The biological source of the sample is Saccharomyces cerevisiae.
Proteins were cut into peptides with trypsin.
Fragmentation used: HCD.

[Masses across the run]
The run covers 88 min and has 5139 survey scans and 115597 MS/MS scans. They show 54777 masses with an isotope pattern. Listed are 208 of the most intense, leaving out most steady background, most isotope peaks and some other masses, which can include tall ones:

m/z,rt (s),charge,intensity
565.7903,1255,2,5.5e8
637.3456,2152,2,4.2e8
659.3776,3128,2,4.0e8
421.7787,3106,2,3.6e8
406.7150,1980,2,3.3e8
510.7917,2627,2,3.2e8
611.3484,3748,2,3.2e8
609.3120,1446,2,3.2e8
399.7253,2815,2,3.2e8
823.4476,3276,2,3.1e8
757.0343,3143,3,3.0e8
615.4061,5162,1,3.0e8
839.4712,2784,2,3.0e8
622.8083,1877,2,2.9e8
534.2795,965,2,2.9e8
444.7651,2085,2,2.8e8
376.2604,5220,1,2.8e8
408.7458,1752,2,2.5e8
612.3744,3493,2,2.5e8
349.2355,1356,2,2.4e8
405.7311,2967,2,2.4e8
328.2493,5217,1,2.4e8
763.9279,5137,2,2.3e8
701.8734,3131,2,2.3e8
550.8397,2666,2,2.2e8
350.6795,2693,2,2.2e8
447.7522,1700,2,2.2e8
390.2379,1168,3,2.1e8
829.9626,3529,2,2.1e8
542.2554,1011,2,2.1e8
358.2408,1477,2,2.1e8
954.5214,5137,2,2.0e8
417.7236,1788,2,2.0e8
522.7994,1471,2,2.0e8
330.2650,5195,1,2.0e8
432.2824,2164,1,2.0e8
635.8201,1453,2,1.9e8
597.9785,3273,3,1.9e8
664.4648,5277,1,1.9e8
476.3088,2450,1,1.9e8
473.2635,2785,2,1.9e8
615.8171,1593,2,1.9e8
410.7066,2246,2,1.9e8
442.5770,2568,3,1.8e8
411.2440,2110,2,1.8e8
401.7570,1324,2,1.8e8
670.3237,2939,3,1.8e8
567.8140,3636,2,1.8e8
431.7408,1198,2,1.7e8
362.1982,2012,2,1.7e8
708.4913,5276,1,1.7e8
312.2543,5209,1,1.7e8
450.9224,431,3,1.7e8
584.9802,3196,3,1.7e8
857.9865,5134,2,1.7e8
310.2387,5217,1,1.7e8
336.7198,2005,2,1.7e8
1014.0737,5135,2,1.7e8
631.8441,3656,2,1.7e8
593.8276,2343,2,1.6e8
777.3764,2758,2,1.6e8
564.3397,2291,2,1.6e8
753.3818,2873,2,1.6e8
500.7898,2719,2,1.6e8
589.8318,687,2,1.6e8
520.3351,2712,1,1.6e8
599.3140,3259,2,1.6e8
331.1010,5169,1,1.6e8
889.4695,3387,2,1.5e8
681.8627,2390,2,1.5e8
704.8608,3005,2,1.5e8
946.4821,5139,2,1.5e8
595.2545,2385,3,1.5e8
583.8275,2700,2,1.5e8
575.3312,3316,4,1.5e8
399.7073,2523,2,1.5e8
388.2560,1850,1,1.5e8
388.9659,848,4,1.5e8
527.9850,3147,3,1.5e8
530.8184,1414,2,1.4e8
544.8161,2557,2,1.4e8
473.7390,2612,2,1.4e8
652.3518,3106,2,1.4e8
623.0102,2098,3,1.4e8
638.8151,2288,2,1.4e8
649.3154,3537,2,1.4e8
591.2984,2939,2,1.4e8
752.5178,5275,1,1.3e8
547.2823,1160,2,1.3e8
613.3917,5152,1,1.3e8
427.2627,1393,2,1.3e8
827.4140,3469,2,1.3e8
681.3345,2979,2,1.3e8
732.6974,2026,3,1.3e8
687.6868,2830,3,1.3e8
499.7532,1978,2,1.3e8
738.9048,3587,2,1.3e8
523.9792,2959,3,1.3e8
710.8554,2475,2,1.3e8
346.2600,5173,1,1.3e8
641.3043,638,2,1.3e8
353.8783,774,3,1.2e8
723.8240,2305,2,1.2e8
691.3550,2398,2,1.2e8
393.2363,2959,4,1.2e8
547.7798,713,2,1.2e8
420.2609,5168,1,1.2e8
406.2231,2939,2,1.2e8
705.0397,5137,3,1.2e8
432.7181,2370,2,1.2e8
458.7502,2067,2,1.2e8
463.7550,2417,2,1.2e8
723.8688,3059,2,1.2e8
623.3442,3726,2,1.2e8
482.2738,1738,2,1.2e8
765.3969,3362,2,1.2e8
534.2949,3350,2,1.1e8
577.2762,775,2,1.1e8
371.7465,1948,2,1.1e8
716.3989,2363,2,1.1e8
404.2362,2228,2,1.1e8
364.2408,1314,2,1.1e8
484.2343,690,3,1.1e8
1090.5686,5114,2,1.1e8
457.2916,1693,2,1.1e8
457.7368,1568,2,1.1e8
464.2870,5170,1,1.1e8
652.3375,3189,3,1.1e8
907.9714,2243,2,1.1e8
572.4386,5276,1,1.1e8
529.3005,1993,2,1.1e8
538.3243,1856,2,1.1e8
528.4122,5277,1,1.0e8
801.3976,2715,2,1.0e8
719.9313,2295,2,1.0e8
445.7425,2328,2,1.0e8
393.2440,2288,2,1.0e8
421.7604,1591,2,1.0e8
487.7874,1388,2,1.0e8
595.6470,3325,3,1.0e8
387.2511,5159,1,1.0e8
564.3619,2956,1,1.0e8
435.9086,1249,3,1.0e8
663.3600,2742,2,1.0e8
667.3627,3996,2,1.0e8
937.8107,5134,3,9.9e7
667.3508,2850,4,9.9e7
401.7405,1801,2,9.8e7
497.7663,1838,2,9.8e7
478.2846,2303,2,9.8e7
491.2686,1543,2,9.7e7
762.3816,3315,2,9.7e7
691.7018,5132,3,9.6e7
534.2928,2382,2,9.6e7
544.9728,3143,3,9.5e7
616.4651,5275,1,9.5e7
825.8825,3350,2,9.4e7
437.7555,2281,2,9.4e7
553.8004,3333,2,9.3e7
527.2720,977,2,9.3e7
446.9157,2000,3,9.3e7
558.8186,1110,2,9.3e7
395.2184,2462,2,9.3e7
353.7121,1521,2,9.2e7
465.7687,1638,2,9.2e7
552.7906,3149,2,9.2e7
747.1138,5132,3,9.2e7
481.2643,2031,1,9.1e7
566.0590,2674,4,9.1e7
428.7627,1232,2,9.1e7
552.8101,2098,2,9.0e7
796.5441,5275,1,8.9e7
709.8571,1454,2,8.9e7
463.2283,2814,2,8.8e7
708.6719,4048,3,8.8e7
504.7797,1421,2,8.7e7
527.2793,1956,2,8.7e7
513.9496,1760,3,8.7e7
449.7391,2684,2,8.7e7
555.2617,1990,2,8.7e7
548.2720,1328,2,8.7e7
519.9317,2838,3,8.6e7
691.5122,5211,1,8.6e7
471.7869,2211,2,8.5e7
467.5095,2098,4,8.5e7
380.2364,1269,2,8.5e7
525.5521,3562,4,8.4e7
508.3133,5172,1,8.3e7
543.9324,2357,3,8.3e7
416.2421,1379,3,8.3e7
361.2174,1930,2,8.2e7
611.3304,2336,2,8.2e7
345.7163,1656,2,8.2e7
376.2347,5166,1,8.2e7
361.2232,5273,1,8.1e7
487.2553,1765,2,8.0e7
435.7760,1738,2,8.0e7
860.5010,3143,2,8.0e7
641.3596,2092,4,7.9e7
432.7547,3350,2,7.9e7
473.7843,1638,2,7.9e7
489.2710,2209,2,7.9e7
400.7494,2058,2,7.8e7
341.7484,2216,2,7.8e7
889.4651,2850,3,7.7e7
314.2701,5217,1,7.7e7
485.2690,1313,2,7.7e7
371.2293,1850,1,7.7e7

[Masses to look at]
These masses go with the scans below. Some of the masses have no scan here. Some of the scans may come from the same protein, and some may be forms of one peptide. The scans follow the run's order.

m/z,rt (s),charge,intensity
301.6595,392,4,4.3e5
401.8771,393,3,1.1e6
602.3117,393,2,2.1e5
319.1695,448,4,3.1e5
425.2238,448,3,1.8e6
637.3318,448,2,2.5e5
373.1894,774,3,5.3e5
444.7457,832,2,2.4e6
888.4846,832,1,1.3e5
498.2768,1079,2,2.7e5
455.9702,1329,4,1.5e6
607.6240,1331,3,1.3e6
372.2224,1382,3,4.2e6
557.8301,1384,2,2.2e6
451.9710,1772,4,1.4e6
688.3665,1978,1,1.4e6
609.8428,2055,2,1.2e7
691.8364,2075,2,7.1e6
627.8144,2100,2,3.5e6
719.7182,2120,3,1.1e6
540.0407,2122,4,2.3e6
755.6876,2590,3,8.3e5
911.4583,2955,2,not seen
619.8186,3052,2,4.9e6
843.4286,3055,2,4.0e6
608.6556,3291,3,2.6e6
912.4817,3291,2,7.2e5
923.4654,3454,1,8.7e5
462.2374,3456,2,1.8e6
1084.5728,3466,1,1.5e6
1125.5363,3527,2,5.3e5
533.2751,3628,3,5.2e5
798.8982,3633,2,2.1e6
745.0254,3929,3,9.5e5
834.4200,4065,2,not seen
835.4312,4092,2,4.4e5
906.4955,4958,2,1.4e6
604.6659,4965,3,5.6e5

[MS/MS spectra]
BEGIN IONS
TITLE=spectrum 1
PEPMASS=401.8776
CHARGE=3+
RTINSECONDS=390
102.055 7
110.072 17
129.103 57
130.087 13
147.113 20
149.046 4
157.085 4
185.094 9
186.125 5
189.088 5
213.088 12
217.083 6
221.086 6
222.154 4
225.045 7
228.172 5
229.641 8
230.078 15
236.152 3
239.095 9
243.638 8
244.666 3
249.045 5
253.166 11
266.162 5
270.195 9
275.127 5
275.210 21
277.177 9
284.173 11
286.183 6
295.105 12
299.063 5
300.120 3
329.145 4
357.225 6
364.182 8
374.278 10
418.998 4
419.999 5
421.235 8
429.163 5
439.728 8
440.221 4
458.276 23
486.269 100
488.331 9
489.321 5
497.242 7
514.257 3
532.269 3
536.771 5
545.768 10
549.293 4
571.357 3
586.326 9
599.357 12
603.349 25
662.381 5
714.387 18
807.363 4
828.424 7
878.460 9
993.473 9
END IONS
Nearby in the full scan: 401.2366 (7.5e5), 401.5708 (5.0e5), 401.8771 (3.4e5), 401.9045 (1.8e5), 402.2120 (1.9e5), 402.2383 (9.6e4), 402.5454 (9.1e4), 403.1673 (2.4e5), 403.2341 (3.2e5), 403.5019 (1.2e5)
Proposed sequence: IPDSELQHHK
P(correct): 0.99
Source protein: Lon protease homolog, mitochondrial (PIM1, P36775)
Peak assignments:
y1 147.113
y2 284.173
y3 421.235
y4 549.293
y5 662.381
y7 878.460
y7(2+) 439.728
y8 993.473
y8(2+) 497.242
y9(2+) 545.768
y9(3+) 364.182
y1-H2O 129.103
y1-NH3 130.087
y2-H2O 266.162
y4-NH3 532.269
y9-H2O(2+) 536.771
Imm-E 102.055
Imm-H 110.072

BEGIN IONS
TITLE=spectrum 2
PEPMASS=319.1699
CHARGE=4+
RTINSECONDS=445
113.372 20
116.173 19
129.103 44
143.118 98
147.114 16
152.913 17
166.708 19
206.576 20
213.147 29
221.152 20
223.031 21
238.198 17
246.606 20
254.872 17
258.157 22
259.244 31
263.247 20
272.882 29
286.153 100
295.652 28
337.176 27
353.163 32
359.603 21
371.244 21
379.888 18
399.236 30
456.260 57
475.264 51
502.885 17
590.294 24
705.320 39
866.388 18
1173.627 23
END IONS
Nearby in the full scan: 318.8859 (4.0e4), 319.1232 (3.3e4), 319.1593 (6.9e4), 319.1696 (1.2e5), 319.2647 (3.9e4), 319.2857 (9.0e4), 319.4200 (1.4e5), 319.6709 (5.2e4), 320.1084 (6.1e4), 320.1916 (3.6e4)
Proposed sequence: RELGIDDGRDK
P(correct): 0.99
Source protein: Lon protease homolog, mitochondrial (PIM1, P36775)
Peak assignments:
y1 147.114
y4 475.264
y5 590.294
y5(2+) 295.652
y6 705.320
y6(2+) 353.163
b2 286.153
b3 399.236
b4 456.260
y1-H2O 129.103
a2 258.157
a3 371.244

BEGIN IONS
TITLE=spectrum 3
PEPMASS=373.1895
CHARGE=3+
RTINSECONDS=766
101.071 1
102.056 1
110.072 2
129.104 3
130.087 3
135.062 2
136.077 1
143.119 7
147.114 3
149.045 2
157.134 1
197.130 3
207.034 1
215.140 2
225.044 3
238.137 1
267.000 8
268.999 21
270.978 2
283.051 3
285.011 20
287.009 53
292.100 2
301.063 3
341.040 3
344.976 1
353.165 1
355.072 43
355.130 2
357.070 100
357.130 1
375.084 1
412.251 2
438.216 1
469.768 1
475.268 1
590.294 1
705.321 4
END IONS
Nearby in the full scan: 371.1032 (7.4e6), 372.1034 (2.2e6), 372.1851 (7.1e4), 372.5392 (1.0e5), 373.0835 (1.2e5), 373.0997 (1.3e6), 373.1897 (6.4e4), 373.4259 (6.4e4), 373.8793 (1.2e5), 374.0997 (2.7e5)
Compared with scan 2, the neutral mass is about 156.10 Da lighter. Shared peaks include that scan's y1, y4, y5, y6 and y6(2+).
Proposed sequence: ELGIDDGRDK
P(correct): 0.90
Source protein: Lon protease homolog, mitochondrial (PIM1, P36775)
Peak assignments:
y1 147.114
y4 475.268
y4(2+) 238.137
y5 590.294
y6 705.321
y6(2+) 353.165
y8(2+) 438.216
y1-H2O 129.104
y1-NH3 130.087
a1 102.056
a2 215.140

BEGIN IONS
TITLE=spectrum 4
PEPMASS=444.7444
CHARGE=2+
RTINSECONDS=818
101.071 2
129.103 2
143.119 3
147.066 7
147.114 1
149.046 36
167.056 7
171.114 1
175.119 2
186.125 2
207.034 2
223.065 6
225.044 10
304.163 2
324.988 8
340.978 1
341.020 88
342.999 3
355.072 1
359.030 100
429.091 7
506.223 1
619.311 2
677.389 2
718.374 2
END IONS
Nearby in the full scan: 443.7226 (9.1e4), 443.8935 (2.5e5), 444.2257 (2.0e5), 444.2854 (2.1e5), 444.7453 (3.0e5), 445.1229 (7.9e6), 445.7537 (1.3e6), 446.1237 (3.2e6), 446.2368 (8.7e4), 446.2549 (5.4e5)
Proposed sequence: AVVISDER
P(correct): 0.90
Source protein: Lon protease homolog, mitochondrial (PIM1, P36775)
Peak assignments:
y1 175.119
y2 304.163
y4 506.223
y5 619.311
y6 718.374
b2 171.114
a2 143.119

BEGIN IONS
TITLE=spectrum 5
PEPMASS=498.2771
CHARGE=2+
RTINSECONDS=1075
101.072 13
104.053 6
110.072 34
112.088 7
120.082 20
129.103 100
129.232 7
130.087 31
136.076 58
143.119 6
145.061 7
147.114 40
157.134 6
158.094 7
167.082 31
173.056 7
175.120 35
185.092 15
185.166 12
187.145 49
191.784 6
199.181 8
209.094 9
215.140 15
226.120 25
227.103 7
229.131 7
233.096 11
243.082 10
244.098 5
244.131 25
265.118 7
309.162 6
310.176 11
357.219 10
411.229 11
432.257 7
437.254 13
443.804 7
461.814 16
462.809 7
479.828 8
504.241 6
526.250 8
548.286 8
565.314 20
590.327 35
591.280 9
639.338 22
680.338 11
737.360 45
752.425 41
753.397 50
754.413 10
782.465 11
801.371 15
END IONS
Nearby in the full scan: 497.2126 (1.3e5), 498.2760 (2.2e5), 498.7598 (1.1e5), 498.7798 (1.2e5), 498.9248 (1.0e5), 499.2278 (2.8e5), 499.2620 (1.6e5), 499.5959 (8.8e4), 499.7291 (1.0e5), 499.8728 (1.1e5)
Proposed sequence: DKLIDTYK
P(correct): 0.99
Source protein: Lon protease homolog, mitochondrial (PIM1, P36775)
Peak assignments:
y1 147.114
y2 310.176
y3 411.229
y4 526.250
y5 639.338
y6 752.425
b2 244.131
b3 357.219
y1-H2O 129.103
y1-NH3 130.087
y7-NH3(2+) 432.257
b2-H2O 226.120
b2-NH3 227.103
Imm-Y 136.076
Probable co-eluting peptide: EMGDQYVR (2+), giving y1 175.120, y3 437.254, y4 565.314, y5 680.338, y6 737.360

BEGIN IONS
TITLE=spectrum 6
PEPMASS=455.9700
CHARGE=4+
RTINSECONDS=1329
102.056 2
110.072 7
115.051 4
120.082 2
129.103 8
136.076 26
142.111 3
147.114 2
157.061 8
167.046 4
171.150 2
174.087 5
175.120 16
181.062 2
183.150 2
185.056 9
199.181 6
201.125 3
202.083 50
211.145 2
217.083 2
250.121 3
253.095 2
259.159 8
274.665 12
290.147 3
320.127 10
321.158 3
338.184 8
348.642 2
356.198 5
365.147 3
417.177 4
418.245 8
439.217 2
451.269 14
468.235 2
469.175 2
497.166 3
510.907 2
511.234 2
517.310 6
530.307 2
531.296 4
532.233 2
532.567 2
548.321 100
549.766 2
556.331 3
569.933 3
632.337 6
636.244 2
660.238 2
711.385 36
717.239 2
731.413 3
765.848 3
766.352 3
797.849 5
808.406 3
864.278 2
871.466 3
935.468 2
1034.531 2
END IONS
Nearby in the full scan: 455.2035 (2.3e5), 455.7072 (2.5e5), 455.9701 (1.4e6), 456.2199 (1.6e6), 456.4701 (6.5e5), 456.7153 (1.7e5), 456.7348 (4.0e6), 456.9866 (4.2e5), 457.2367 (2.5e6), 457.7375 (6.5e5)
Proposed sequence: ILDEDHYGM[+15.9949]VDVKDR
P(correct): 0.99
Source protein: Lon protease homolog, mitochondrial (PIM1, P36775)
Peak assignments:
y1 175.120
y2 290.147
y3 418.245
y4 517.310
y4(2+) 259.159
y5 632.337
y6 731.413
y8 935.468
y8(2+) 468.235
y9(2+) 549.766
y13(2+) 797.849
y13(3+) 532.233
y14(3+) 569.933
b13(2+) 766.352
b13(3+) 511.234
y8-CH4SO 871.466
y9-CH4SO 1034.531
y13-CH4SO(2+) 765.848
a2 199.181
internal-DEDH 497.166
Imm-E 102.056
Imm-H 110.072
Imm-Y 136.076
y13(3+) iso1 532.567

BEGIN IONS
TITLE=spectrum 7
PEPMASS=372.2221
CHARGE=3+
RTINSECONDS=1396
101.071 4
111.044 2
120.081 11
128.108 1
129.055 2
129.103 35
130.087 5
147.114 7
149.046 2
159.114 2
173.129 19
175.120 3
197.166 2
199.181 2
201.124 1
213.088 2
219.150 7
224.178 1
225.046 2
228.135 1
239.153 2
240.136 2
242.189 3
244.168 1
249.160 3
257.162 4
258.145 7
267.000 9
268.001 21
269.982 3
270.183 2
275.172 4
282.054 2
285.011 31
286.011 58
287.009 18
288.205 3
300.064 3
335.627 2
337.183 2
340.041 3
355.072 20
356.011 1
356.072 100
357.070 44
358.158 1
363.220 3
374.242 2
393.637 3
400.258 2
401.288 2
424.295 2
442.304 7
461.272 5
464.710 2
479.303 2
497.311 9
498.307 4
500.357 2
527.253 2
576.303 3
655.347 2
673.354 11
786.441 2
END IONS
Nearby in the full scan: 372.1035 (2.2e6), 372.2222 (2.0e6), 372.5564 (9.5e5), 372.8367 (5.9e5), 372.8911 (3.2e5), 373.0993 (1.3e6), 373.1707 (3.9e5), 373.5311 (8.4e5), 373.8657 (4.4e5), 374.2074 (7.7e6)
Proposed sequence: SLKLPDSVQK
P(correct): 0.99
Source protein: Lon protease homolog, mitochondrial (PIM1, P36775)
Peak assignments:
y1 147.114
y2 275.172
y3 374.242
y4 461.272
y5 576.303
y6 673.354
y6(2+) 337.183
y7 786.441
b2 201.124
b4 442.304
b5(2+) 270.183
y1-H2O 129.103
y1-NH3 130.087
y2-H2O 257.162
y2-NH3 258.145
y6-H2O 655.347
b4-H2O 424.295
a2 173.129
Imm-Q 101.071

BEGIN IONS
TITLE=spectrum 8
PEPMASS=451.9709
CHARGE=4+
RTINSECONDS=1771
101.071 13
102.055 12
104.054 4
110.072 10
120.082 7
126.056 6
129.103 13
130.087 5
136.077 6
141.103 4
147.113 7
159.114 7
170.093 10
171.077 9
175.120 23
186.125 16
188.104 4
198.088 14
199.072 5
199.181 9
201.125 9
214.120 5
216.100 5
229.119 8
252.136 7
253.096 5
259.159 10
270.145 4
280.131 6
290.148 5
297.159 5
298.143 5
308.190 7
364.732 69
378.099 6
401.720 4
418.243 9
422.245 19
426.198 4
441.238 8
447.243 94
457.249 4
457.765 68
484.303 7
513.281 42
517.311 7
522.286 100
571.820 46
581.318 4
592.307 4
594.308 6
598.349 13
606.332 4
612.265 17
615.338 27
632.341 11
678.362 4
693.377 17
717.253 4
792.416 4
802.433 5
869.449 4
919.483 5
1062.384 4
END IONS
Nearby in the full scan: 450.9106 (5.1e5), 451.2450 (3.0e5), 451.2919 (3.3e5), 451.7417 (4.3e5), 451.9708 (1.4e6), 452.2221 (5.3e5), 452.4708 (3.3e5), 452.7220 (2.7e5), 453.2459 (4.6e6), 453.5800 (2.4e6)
Compared with scan 6, the neutral mass is about 16.00 Da lighter. Recurring here: that scan's y1, y2, y3, y4, y4(2+) and y5. Shifted by that mass: that scan's y8 to 919.483.
Proposed sequence: ILDEDHYGMVDVKDR
P(correct): 0.90
Source protein: Lon protease homolog, mitochondrial (PIM1, P36775)
Peak assignments:
y1 175.120
y2 290.148
y3 418.243
y4 517.311
y4(2+) 259.159
y5 632.341
y8 919.483
a2 199.181
Imm-E 102.055
Imm-M 104.054
Imm-H 110.072
Imm-Y 136.077

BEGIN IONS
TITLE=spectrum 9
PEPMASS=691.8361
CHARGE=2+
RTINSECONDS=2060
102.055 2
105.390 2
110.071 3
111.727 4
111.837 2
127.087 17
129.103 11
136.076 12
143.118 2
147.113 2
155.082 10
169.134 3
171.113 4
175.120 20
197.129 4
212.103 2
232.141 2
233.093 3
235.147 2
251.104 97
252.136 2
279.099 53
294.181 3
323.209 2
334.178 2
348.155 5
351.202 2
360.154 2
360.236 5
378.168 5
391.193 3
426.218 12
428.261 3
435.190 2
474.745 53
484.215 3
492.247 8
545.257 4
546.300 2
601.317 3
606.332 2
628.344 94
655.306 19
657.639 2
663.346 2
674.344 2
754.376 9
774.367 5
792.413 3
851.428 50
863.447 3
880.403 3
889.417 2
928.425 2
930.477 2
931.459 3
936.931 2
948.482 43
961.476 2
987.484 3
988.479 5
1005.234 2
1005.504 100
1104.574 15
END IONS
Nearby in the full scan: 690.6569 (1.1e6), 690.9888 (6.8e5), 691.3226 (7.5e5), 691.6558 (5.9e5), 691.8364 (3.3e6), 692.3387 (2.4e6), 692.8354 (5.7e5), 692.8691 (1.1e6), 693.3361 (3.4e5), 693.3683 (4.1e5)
Proposed sequence: DYVGPPVYTTDR
P(correct): 0.99
Source protein: Lon protease homolog, mitochondrial (PIM1, P36775)
Peak assignments:
y1 175.120
y3 391.193
y4 492.247
y5 655.306
y6 754.376
y7 851.428
y7(2+) 426.218
y8 948.482
y8(2+) 474.745
y9 1005.504
y10 1104.574
b2 279.099
b3 378.168
b4 435.190
y8-H2O 930.477
y8-NH3 931.459
y9-H2O 987.484
y9-NH3 988.479
b3-H2O 360.154
a2 251.104
internal-GP-CO 127.087
internal-GP 155.082
internal-PV-CO 169.134
internal-PV 197.129
internal-GPP 252.136
internal-PPV 294.181
internal-VGPP 351.202
Imm-Y 136.076

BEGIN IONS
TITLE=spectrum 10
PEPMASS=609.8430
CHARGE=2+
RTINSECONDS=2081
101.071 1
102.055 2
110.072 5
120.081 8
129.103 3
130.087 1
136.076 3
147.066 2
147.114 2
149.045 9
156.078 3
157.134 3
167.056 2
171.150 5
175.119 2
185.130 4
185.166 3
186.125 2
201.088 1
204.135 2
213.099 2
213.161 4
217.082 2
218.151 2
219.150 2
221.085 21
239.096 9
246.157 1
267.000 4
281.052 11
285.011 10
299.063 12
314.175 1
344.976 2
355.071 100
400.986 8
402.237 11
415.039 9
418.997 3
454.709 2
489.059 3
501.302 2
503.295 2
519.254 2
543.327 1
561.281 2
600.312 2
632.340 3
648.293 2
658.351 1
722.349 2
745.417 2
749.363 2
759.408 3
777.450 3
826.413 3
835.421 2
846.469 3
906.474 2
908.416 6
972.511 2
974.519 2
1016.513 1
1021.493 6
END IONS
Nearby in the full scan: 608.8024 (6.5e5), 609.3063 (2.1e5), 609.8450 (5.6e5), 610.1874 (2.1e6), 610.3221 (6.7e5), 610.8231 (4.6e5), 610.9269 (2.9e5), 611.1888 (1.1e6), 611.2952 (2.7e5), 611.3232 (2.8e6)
Proposed sequence: IAEQYLVPSAK
P(correct): 0.90
Source protein: Lon protease homolog, mitochondrial (PIM1, P36775)
Peak assignments:
y1 147.114
y2 218.151
y4 402.237
y5 501.302
y7 777.450
b2 185.130
b3 314.175
y1-H2O 129.103
y1-NH3 130.087
a2 157.134
Imm-Q 101.071
Imm-E 102.055
Imm-Y 136.076

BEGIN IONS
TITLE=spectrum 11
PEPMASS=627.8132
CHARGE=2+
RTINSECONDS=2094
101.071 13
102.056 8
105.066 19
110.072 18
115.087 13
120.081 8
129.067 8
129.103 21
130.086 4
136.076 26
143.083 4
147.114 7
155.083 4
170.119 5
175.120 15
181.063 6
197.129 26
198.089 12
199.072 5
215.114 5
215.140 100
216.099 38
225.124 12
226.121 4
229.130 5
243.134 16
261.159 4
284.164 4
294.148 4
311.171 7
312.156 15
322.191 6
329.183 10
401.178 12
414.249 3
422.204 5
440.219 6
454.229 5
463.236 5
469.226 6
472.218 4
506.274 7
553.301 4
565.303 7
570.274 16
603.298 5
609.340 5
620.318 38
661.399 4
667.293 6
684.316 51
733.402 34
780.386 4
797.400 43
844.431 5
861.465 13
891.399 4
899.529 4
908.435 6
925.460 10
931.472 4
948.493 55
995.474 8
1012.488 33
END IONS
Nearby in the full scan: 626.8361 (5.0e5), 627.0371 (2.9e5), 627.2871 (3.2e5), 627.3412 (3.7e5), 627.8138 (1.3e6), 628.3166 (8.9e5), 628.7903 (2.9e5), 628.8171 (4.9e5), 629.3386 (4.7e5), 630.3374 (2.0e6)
Proposed sequence: EISQLNTM[+15.9949]FR
P(correct): 0.99
Source protein: Lon protease homolog, mitochondrial (PIM1, P36775)
Peak assignments:
y1 175.120
y2 322.191
y3 469.226
y4 570.274
y5 684.316
y6 797.400
y7 925.460
y7(2+) 463.236
y8 1012.488
b2 243.134
y4-CH4SO 506.274
y5-CH4SO 620.318
y5-NH3 667.293
y6-CH4SO 733.402
y6-NH3 780.386
y7-CH4SO 861.465
y7-NH3 908.435
y7-H2O(2+) 454.229
y8-CH4SO 948.493
y8-NH3 995.474
b2-H2O 225.124
b3-H2O 312.156
b4-H2O 440.219
b5-H2O 553.301
a1 102.056
a2 215.140
internal-SQ-H2O 198.089
internal-SQ 216.099
internal-ISQ-H2O 311.171
internal-ISQ 329.183
Imm-Q 101.071
Imm-F 120.081

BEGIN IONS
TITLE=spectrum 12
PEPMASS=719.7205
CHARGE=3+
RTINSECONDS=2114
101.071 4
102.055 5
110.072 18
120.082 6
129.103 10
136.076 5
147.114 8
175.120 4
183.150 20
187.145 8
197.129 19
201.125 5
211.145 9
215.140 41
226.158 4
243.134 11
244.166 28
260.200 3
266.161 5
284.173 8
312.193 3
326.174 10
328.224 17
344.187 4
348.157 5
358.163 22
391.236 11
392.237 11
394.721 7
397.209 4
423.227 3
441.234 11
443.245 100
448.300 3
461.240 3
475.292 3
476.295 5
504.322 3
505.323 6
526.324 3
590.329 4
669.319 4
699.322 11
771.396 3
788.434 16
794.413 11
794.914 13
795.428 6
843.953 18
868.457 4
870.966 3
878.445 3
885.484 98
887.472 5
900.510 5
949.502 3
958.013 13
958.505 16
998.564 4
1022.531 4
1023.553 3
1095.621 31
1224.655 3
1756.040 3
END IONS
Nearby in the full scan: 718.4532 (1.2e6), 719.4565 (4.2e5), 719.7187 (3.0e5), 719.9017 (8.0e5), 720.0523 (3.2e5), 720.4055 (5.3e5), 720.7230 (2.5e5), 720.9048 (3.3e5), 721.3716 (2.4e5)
Against scan 1, the neutral mass is about 953.53 Da heavier. The peaks in common include scan 1's y1, y2 and y7. Shifted by that mass, divided by the ion's charge: scan 1's y9(2+) to 1022.531 (y17(2+) here).
Proposed sequence: LEDIVVERIPDSELQHHK
P(correct): 0.90
Source protein: Lon protease homolog, mitochondrial (PIM1, P36775)
Peak assignments:
y1 147.114
y2 284.173
y7 878.445
y13(2+) 794.413
y14(2+) 843.953
y15(2+) 900.510
y16(2+) 958.013
y17(2+) 1022.531
b2 243.134
b3 358.163
y1-H2O 129.103
y2-H2O 266.161
y16-NH3(2+) 949.502
a2 215.140
internal-IPD 326.174
Imm-Q 101.071
Imm-E 102.055
Imm-H 110.072
y13(2+) iso1 794.914
Probable co-eluting peptide: ITEPIPPTTSNLR (2+), giving y1 175.120, b4 441.234, y5 590.329, y7 788.434, y8 885.484, y9 998.564, y10 1095.621

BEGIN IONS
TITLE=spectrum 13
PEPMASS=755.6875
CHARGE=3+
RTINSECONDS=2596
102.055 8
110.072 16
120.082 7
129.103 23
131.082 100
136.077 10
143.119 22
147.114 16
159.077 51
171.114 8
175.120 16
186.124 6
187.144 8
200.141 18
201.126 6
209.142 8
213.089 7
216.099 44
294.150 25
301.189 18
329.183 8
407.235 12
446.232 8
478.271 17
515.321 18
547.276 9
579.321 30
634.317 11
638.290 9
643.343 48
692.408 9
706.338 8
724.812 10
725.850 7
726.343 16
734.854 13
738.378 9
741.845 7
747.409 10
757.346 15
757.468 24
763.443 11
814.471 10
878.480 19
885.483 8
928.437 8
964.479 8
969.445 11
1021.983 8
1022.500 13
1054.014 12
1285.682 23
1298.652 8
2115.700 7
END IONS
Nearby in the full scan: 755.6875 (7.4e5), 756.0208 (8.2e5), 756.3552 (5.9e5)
Proposed sequence: SAGLENSHVDM[+15.9949]TEDAITALM[+15.9949]K
P(correct): 0.99
Source protein: Lon protease homolog, mitochondrial (PIM1, P36775)
Peak assignments:
y1 147.114
y2 294.150
y3 407.235
y4 478.271
y5 579.321
y6 692.408
y7 763.443
y8 878.480
b2 159.077
b3 216.099
b4 329.183
y1-H2O 129.103
y5-CH4SO 515.321
y8-CH4SO 814.471
y13-H2O(2+) 726.343
a2 131.082
a4 301.189
internal-GL-CO 143.119
internal-GL 171.114
Imm-E 102.055
Imm-H 110.072

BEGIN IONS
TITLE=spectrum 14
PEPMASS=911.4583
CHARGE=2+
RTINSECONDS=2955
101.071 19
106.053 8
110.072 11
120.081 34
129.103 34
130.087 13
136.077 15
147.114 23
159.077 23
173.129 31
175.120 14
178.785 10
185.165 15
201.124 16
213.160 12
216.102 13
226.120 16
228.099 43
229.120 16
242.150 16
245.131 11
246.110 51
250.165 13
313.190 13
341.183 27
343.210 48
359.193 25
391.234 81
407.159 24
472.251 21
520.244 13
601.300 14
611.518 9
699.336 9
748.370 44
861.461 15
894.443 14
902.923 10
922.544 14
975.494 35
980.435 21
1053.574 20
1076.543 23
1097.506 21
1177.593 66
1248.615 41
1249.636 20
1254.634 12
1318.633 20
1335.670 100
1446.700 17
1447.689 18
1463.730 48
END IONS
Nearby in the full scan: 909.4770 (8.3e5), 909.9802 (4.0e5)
Proposed sequence: SASIQSATTNIFEEPAR
P(correct): 0.99
Source protein: Lon protease homolog, mitochondrial (PIM1, P36775)
Peak assignments:
y1 175.120
y3 343.210
y4 472.251
y5 601.300
y6 748.370
y7 861.461
y8 975.494
y9 1076.543
y10 1177.593
y11 1248.615
y12 1335.670
y13 1463.730
b2 159.077
b3 246.110
b4 359.193
y12-NH3 1318.633
y13-NH3 1446.700
b3-H2O 228.099
b4-H2O 341.183
precursor-NH3(2+) 902.923
internal-SI-CO 173.129
internal-SI 201.124
internal-IQ 242.150
Imm-Q 101.071
Imm-F 120.081

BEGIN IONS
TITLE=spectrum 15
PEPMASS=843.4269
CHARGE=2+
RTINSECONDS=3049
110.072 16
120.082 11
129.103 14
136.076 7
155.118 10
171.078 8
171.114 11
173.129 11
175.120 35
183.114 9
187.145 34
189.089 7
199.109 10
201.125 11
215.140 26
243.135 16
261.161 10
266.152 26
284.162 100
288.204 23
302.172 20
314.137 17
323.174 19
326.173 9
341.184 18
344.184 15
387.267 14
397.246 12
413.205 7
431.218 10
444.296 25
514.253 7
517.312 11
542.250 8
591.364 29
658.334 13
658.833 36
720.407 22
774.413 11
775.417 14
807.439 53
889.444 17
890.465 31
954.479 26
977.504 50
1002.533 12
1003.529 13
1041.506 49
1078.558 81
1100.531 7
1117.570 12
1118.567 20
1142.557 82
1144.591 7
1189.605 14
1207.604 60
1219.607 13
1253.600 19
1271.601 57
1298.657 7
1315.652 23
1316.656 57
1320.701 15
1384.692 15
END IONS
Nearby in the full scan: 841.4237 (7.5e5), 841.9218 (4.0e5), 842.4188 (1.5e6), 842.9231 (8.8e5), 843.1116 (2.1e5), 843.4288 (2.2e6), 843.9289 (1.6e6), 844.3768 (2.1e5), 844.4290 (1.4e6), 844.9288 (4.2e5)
Proposed sequence: LSTLETSM[+15.9949]SEFGVIR
P(correct): 0.99
Source protein: Lon protease homolog, mitochondrial (PIM1, P36775)
Peak assignments:
y1 175.120
y2 288.204
y4 444.296
y5 591.364
y6 720.407
y7 807.439
y8 954.479
y9 1041.506
y10 1142.557
y11 1271.601
y12 1384.692
b2 201.125
b3 302.172
y9-CH4SO 977.504
y10-CH4SO 1078.558
y11-CH4SO 1207.604
y11-H2O 1253.600
b2-H2O 183.114
b3-H2O 284.162
b4-H2O 397.246
a2 173.129
internal-ST-H2O 171.078
internal-TL-CO 187.145
internal-ST 189.089
internal-TL 215.140
internal-LE 243.135
internal-TLE-H2O 326.173
internal-TLE 344.184
internal-STLE 431.218
Imm-F 120.082

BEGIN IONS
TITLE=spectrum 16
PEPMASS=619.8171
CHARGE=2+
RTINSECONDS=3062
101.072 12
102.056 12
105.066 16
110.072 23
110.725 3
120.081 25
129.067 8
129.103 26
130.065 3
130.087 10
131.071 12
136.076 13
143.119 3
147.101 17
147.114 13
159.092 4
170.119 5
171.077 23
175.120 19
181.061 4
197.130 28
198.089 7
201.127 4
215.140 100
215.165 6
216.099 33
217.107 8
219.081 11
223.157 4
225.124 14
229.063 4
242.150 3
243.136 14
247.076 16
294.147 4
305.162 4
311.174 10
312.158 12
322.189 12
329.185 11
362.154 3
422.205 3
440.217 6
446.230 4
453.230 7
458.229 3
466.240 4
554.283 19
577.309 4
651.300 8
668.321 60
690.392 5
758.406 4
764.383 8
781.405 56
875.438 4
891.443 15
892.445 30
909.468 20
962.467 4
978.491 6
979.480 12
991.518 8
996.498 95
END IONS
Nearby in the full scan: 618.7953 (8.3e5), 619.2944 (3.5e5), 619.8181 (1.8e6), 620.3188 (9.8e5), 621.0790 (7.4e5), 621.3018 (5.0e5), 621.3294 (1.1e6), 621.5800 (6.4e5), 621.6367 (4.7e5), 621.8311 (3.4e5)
Against scan 11, this peptide measures about 15.99 Da lighter. Recurring here: that scan's b2, y1 and y2. Shifted by that mass: scan 11's y3 to 453.230, y4 to 554.283, y5 to 668.321, y6 to 781.405, y7 to 909.468.
Proposed sequence: EISQLNTMFR
P(correct): 0.99
Source protein: Lon protease homolog, mitochondrial (PIM1, P36775)
Peak assignments:
y1 175.120
y2 322.189
y3 453.230
y4 554.283
y5 668.321
y6 781.405
y7 909.468
y8 996.498
b2 243.136
b4 458.229
y2-NH3 305.162
y5-NH3 651.300
y6-NH3 764.383
y7-NH3 892.445
y7-H2O(2+) 446.230
y8-H2O 978.491
y8-NH3 979.480
b2-H2O 225.124
b3-H2O 312.158
b4-H2O 440.217
a1 102.056
a2 215.140
internal-SQ-H2O 198.089
internal-IS 201.127
internal-SQ 216.099
internal-QL 242.150
internal-ISQ-H2O 311.174
internal-ISQ 329.185
Imm-Q 101.072
Imm-F 120.081

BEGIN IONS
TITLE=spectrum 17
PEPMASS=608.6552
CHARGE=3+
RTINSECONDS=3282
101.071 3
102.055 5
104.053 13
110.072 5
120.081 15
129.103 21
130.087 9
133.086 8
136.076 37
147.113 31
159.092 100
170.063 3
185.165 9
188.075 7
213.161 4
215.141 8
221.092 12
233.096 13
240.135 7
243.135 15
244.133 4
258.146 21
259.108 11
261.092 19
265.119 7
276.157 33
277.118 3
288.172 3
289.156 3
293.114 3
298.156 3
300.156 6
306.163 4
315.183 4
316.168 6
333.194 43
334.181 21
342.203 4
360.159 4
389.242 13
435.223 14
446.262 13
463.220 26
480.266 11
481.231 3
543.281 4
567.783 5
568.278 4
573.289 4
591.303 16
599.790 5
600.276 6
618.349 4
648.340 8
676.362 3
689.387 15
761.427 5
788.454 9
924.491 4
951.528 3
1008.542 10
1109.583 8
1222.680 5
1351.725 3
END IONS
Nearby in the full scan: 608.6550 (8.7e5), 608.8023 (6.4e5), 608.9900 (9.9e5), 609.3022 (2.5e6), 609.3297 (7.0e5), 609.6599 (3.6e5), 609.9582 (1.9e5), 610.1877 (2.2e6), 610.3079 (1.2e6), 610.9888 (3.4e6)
Proposed sequence: MEVIELTGYVAEDKVK
P(correct): 0.99
Source protein: Lon protease homolog, mitochondrial (PIM1, P36775)
Peak assignments:
y1 147.113
y5 618.349
y6 689.387
y7 788.454
y8 951.528
y9 1008.542
y10 1109.583
y11 1222.680
y12 1351.725
y12(2+) 676.362
b2 261.092
b3 360.159
y1-H2O 129.103
y1-NH3 130.087
a2 233.096
internal-VAE 300.156
internal-YVA 334.181
internal-EVI 342.203
internal-LTGY 435.223
internal-YVAE 463.220
Imm-E 102.055
Imm-M 104.053
Imm-Y 136.076

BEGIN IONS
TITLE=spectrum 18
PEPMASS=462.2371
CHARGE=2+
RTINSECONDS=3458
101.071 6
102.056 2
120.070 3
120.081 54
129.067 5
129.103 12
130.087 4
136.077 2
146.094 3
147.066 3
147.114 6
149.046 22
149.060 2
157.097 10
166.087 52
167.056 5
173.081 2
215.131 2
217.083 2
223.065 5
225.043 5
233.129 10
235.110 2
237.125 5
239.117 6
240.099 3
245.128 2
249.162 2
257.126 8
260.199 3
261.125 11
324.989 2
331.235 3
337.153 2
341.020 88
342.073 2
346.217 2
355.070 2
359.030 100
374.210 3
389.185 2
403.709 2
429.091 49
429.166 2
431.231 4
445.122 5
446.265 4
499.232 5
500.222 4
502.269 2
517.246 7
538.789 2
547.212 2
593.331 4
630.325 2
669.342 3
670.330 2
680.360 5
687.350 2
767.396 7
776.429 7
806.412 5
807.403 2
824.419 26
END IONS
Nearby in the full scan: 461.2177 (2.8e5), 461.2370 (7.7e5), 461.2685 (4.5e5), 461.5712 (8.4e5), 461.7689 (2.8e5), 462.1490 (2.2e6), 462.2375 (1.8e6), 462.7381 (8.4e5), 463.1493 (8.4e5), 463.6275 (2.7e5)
Proposed sequence: QQPYIGAF
P(correct): 0.98
Source protein: Lon protease homolog, mitochondrial (PIM1, P36775)
Peak assignments:
y1 166.087
y2 237.125
b2 257.126
b4 517.246
b5 630.325
b6 687.350
b2-H2O 239.117
b2-NH3 240.099
b3-NH3 337.153
b4-H2O 499.232
b4-NH3 500.222
b6-H2O 669.342
b6-NH3 670.330
a1 101.071
internal-PYI 374.210
internal-QPY 389.185
internal-PYIG 431.231
internal-QPYI 502.269
Imm-F 120.081
Imm-Y 136.077

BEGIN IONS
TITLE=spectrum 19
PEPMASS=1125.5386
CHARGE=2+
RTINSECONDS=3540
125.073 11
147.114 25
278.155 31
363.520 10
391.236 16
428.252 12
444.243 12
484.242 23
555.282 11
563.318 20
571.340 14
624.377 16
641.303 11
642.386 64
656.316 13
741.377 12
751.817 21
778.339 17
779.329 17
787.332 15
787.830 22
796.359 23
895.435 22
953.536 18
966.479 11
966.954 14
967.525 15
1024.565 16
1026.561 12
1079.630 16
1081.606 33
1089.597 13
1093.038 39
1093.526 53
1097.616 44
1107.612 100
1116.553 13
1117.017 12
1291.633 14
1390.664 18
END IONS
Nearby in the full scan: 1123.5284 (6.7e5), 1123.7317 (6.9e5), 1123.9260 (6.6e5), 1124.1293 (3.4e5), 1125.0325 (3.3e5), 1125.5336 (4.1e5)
Proposed sequence: SAGLENSHVDM[+15.9949]TEDAITALMK selected as M+1
P(correct): 0.85
Other candidates: other (prob. 0.15)
Source protein: Lon protease homolog, mitochondrial (PIM1, P36775)
Peak assignments:
y1 147.114
y2 278.155
y3 391.236
y5 563.318
b8 796.359
b9 895.435
b14(2+) 751.817
b15(2+) 787.332
b7-H2O 641.303
b8-H2O 778.339
b8-NH3 779.329
precursor-CH4SO(2+) 1093.038
b15(2+) iso1 787.830

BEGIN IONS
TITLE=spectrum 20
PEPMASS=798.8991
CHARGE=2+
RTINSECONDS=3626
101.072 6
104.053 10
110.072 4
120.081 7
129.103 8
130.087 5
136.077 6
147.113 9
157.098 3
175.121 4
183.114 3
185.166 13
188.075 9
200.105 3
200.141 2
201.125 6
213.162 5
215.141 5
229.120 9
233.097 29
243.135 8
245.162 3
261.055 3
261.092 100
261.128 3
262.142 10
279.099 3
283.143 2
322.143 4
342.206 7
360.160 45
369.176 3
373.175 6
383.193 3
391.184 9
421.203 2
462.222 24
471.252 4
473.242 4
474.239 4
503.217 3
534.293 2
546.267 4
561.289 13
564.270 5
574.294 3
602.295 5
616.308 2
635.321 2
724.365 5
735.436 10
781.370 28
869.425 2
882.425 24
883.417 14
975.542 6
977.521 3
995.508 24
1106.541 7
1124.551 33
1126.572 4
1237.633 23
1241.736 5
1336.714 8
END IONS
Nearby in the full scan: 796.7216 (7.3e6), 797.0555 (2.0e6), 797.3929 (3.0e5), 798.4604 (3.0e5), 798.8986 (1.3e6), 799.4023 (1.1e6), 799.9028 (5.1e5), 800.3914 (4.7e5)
Relative to scan 17, this peptide measures about 227.16 Da lighter. Shared peaks include scan 17's b2, b3 and y1. Shifted by that mass: scan 17's y5 to 391.184 (y3 here), y6 to 462.222 (y4 here), y7 to 561.289 (y5 here), y9 to 781.370 (y7 here), y10 to 882.425 (y8 here).
Proposed sequence: MEVIELTGYVAEDK
P(correct): 0.99
Source protein: Lon protease homolog, mitochondrial (PIM1, P36775)
Peak assignments:
y1 147.113
y2 262.142
y3 391.184
y4 462.222
y5 561.289
y7 781.370
y8 882.425
y9 995.508
y10 1124.551
y11 1237.633
y12 1336.714
b2 261.092
b3 360.160
b4 473.242
b5 602.295
y1-H2O 129.103
y1-NH3 130.087
y3-H2O 373.175
y10-H2O 1106.541
a2 233.097
a5 574.294
internal-VI-CO 185.166
internal-EV-CO 201.125
internal-VI 213.162
internal-LT 215.141
internal-EV 229.120
internal-IE 243.135
internal-TGY 322.143
internal-EVI 342.206
Imm-M 104.053
Imm-Y 136.077

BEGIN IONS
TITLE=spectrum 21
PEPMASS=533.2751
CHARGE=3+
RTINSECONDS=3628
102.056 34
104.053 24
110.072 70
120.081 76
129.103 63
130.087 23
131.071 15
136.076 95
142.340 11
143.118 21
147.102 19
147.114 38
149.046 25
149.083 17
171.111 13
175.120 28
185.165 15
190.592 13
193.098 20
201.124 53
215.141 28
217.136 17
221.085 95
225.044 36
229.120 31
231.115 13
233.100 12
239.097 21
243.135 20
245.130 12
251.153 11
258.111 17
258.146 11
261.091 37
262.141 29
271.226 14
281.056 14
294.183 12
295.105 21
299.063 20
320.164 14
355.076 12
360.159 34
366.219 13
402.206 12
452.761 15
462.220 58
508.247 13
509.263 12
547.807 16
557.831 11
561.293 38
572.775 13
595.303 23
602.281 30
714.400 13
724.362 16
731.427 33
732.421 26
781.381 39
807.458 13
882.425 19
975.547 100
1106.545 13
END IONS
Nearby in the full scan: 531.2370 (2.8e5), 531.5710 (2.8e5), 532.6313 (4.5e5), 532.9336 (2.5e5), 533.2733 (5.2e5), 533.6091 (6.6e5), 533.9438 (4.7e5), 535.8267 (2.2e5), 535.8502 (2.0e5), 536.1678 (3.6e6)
Proposed sequence: MEVIELTGYVAEDK selected as M+1
P(correct): 0.90
Source protein: Lon protease homolog, mitochondrial (PIM1, P36775)
Peak assignments:
y1 147.114
y2 262.141
y4 462.220
y5 561.293
y6 724.362
y7 781.381
y8 882.425
b2 261.091
b3 360.159
b5 602.281
y1-H2O 129.103
y1-NH3 130.087
y10-H2O 1106.545
a2 233.100
internal-GYV 320.164
Imm-E 102.056
Imm-M 104.053
Imm-Y 136.076

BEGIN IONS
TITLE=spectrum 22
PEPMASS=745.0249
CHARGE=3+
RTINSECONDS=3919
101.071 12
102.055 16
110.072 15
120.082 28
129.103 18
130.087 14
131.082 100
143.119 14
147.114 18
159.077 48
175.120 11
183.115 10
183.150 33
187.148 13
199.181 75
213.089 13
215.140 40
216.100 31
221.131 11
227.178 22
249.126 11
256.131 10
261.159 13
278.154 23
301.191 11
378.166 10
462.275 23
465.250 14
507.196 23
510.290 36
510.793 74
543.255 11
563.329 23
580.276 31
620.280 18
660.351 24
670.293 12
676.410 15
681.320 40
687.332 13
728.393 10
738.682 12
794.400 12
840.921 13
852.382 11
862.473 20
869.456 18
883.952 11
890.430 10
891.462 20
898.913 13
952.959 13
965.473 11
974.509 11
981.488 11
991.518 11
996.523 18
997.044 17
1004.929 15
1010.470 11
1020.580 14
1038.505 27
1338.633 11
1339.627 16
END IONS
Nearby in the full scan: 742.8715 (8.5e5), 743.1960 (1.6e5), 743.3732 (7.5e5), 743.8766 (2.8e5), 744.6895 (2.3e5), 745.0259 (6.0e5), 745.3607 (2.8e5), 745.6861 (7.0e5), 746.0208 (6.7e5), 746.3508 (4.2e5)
Against scan 13, this peptide measures about 31.99 Da lighter. Recurring here: scan 13's b2, b3 and y1.
Proposed sequence: SAGLENSHVDMTEDAITALMK
P(correct): 0.99
Source protein: Lon protease homolog, mitochondrial (PIM1, P36775)
Peak assignments:
y1 147.114
y2 278.154
y4 462.275
y5 563.329
y6 676.410
y8 862.473
y9 991.518
y12 1338.633
y17(2+) 952.959
b2 159.077
b3 216.100
b10 1010.470
y1-H2O 129.103
y1-NH3 130.087
y9-NH3 974.509
a2 131.082
Imm-E 102.055
Imm-H 110.072
y12 iso1 1339.627

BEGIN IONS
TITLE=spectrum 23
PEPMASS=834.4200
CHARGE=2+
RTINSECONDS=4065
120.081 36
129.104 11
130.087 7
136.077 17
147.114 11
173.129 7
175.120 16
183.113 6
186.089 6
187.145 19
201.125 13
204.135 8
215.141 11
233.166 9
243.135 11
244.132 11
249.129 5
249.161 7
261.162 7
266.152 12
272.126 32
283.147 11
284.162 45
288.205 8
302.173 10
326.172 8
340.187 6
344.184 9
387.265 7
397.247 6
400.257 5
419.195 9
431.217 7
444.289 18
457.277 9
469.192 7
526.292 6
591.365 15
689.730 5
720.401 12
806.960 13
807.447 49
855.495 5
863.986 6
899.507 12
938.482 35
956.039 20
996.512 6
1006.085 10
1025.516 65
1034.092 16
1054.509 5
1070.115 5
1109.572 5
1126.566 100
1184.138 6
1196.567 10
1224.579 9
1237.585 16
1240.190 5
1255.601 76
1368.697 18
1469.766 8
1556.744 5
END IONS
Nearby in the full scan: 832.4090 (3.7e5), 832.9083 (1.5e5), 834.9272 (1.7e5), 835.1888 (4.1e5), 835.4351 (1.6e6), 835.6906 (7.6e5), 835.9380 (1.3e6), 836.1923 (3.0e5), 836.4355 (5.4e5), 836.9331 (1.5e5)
Proposed sequence: LST[-18.0106]LETSM[+15.9949]SEFGVIR
P(correct): 0.45
Other candidates: LSTLE[-18.0106]TSM[+15.9949]SEFGVIR (prob. 0.25); LSTLET[-18.0106]SM[+15.9949]SEFGVIR (prob. 0.10); LSTLETS[-18.0106]M[+15.9949]SEFGVIR (prob. 0.05)
Source protein: Lon protease homolog, mitochondrial (PIM1, P36775)
Peak assignments (best match):
y1 175.120
y2 288.205
y4 444.289
y5 591.365
y6 720.401
y7 807.447
b2 201.125
b3 284.162
b4 397.247
b5 526.292
b2-H2O 183.113
b3-H2O 266.152
a2 173.129
internal-T[-18.0106]LE 326.172
internal-LET 344.184
internal-LETS 431.217
Imm-F 120.081

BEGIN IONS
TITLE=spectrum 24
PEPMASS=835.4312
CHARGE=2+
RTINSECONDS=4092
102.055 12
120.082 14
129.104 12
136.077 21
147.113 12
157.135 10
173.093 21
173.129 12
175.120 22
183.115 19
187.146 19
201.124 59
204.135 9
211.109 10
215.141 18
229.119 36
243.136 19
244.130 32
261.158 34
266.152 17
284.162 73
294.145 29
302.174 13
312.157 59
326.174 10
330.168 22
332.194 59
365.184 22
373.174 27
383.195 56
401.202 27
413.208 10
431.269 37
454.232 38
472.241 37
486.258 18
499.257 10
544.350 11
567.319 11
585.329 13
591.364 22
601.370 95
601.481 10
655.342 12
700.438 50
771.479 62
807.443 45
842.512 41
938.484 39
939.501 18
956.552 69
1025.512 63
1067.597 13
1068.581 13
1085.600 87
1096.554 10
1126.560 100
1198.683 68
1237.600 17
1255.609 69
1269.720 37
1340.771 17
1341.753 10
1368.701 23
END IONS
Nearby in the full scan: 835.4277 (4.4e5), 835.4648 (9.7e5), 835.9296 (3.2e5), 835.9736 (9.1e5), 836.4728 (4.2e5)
Compared with scan 15, the neutral mass is about 15.99 Da lighter. Recurring here: that scan's b2, b3, y1, y5 and y7. Shifted by that mass: scan 15's y8 to 938.484, y9 to 1025.512, y10 to 1126.560, y11 to 1255.609, y12 to 1368.701.
Proposed sequence: LSTLETSMSEFGVIR
P(correct): 0.99
Source protein: Lon protease homolog, mitochondrial (PIM1, P36775)
Peak assignments:
y1 175.120
y5 591.364
y7 807.443
y8 938.484
y9 1025.512
y10 1126.560
y11 1255.609
y12 1368.701
b2 201.124
b3 302.174
y11-H2O 1237.600
b2-H2O 183.115
b3-H2O 284.162
a2 173.129
Imm-E 102.055
Imm-F 120.082

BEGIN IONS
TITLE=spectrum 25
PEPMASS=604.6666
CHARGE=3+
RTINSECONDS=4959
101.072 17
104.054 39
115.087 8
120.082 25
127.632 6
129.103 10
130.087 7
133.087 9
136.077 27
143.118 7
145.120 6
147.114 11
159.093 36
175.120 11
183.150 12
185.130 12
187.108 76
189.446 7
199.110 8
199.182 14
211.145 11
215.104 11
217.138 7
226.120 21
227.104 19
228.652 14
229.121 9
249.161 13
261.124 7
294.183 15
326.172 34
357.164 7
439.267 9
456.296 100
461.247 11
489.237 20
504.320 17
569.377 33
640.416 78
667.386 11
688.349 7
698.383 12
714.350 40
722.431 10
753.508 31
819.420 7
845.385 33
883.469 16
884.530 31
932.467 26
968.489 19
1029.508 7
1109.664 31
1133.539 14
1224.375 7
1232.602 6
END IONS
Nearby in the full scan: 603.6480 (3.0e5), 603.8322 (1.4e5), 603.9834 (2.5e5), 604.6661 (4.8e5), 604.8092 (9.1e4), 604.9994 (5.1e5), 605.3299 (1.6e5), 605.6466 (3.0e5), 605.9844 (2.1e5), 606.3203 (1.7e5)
Proposed sequence: DVPEVYPQMLALPIAR
P(correct): 0.99
Source protein: Lon protease homolog, mitochondrial (PIM1, P36775)
Peak assignments:
y1 175.120
y4 456.296
y4(2+) 228.652
y5 569.377
y6 640.416
y7 753.508
y8 884.530
y10 1109.664
b2 215.104
y4-NH3 439.267
a2 187.108
internal-LP-CO 183.150
internal-LA 185.130
internal-PE-CO 199.110
internal-LP 211.145
internal-PQ 226.120
internal-PE 227.104
internal-EV 229.121
internal-YP 261.124
internal-VPE 326.172
internal-PQM 357.164
internal-PEVY 489.237
internal-PEVYPQ 714.350
Imm-Q 101.072
Imm-M 104.054
Imm-Y 136.077

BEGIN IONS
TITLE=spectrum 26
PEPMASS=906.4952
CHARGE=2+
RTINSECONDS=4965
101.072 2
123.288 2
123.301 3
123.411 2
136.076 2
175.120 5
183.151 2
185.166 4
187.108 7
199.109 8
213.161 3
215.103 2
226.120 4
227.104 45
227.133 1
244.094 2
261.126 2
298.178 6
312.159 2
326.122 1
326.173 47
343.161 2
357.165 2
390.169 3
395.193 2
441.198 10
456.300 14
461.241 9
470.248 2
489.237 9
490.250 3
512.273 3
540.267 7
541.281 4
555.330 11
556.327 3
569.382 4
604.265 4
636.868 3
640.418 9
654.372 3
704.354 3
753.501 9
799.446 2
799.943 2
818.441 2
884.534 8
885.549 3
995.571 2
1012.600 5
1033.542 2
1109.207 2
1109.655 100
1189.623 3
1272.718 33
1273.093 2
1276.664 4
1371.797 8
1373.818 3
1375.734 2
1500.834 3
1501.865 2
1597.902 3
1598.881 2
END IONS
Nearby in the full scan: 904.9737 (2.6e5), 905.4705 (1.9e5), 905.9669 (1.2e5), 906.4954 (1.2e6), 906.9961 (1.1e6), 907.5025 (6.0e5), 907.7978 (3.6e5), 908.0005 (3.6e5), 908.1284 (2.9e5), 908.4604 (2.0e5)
Same neutral mass as scan 25, in a different charge state and at about the same time. The peaks in common include that scan's b2, y1, y4, y5, y6, y7, y8 and y10.
Proposed sequence: DVPEVYPQMLALPIAR
P(correct): 0.99
Source protein: Lon protease homolog, mitochondrial (PIM1, P36775)
Peak assignments:
y1 175.120
y4 456.300
y5 569.382
y6 640.418
y7 753.501
y8 884.534
y9 1012.600
y10 1109.655
y10(2+) 555.330
y11 1272.718
y11(2+) 636.868
y12 1371.797
y13 1500.834
y14 1597.902
y14(2+) 799.446
b2 215.103
b3 312.159
b4 441.198
b5 540.267
y9-NH3 995.571
a2 187.108
a5 512.273
internal-PE-CO 199.109
internal-PQ 226.120
internal-PE 227.104
internal-YP 261.126
internal-VPE 326.173
internal-PQML 470.248
internal-PEVY 489.237
internal-PQMLA 541.281
internal-PQMLAL 654.372
Imm-Q 101.072
Imm-Y 136.076
y14(2+) iso1 799.943

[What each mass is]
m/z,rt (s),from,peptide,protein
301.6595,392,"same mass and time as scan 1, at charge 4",IPDSELQHHK,PIM1
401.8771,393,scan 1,IPDSELQHHK,PIM1
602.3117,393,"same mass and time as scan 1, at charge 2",IPDSELQHHK,PIM1
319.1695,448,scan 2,RELGIDDGRDK,PIM1
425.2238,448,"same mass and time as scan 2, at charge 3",RELGIDDGRDK,PIM1
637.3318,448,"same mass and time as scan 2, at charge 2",RELGIDDGRDK,PIM1
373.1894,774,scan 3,ELGIDDGRDK,PIM1
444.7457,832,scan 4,AVVISDER,PIM1
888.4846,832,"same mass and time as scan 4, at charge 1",AVVISDER,PIM1
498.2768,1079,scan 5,DKLIDTYK,PIM1
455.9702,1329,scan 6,ILDEDHYGM[+15.9949]VDVKDR,PIM1
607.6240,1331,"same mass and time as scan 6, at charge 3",ILDEDHYGM[+15.9949]VDVKDR,PIM1
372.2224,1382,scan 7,SLKLPDSVQK,PIM1
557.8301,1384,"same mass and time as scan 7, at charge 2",SLKLPDSVQK,PIM1
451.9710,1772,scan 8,ILDEDHYGMVDVKDR,PIM1
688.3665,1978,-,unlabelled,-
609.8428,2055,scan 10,IAEQYLVPSAK,PIM1
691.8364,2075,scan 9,DYVGPPVYTTDR,PIM1
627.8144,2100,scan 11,EISQLNTM[+15.9949]FR,PIM1
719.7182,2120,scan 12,LEDIVVERIPDSELQHHK,PIM1
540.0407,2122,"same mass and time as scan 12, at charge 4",LEDIVVERIPDSELQHHK,PIM1
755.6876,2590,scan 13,SAGLENSHVDM[+15.9949]TEDAITALM[+15.9949]K,PIM1
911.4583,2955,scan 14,SASIQSATTNIFEEPAR,PIM1
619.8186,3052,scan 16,EISQLNTMFR,PIM1
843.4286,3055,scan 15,LSTLETSM[+15.9949]SEFGVIR,PIM1
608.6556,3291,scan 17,MEVIELTGYVAEDKVK,PIM1
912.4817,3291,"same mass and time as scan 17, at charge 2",MEVIELTGYVAEDKVK,PIM1
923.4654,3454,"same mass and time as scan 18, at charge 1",QQPYIGAF,PIM1
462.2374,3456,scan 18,QQPYIGAF,PIM1
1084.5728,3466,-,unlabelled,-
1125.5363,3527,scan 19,SAGLENSHVDM[+15.9949]TEDAITALMK selected as M+1,PIM1
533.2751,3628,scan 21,MEVIELTGYVAEDK selected as M+1,PIM1
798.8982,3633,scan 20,MEVIELTGYVAEDK,PIM1
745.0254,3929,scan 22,SAGLENSHVDMTEDAITALMK,PIM1
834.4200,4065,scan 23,LST[-18.0106]LETSM[+15.9949]SEFGVIR (site uncertain),PIM1
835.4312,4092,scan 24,LSTLETSMSEFGVIR,PIM1
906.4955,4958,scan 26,DVPEVYPQMLALPIAR,PIM1
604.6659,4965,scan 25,DVPEVYPQMLALPIAR,PIM1

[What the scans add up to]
- Scans 1, 2, 3, 4, 5, 6, 7, 8, 9, 10, 11, 12, 13, 14, 15, 16, 17, 18, 19, 20, 21, 22, 23, 24, 25 and 26: 18 peptides of Lon protease homolog, mitochondrial (PIM1, P36775). These scans cover residues 174-189, 199-206, 218-225, 326-343, 408-417, 424-440, 515-531, 536-545, 554-568, 595-609, 763-789, 791-811 and 908-919 of its 1133 residues.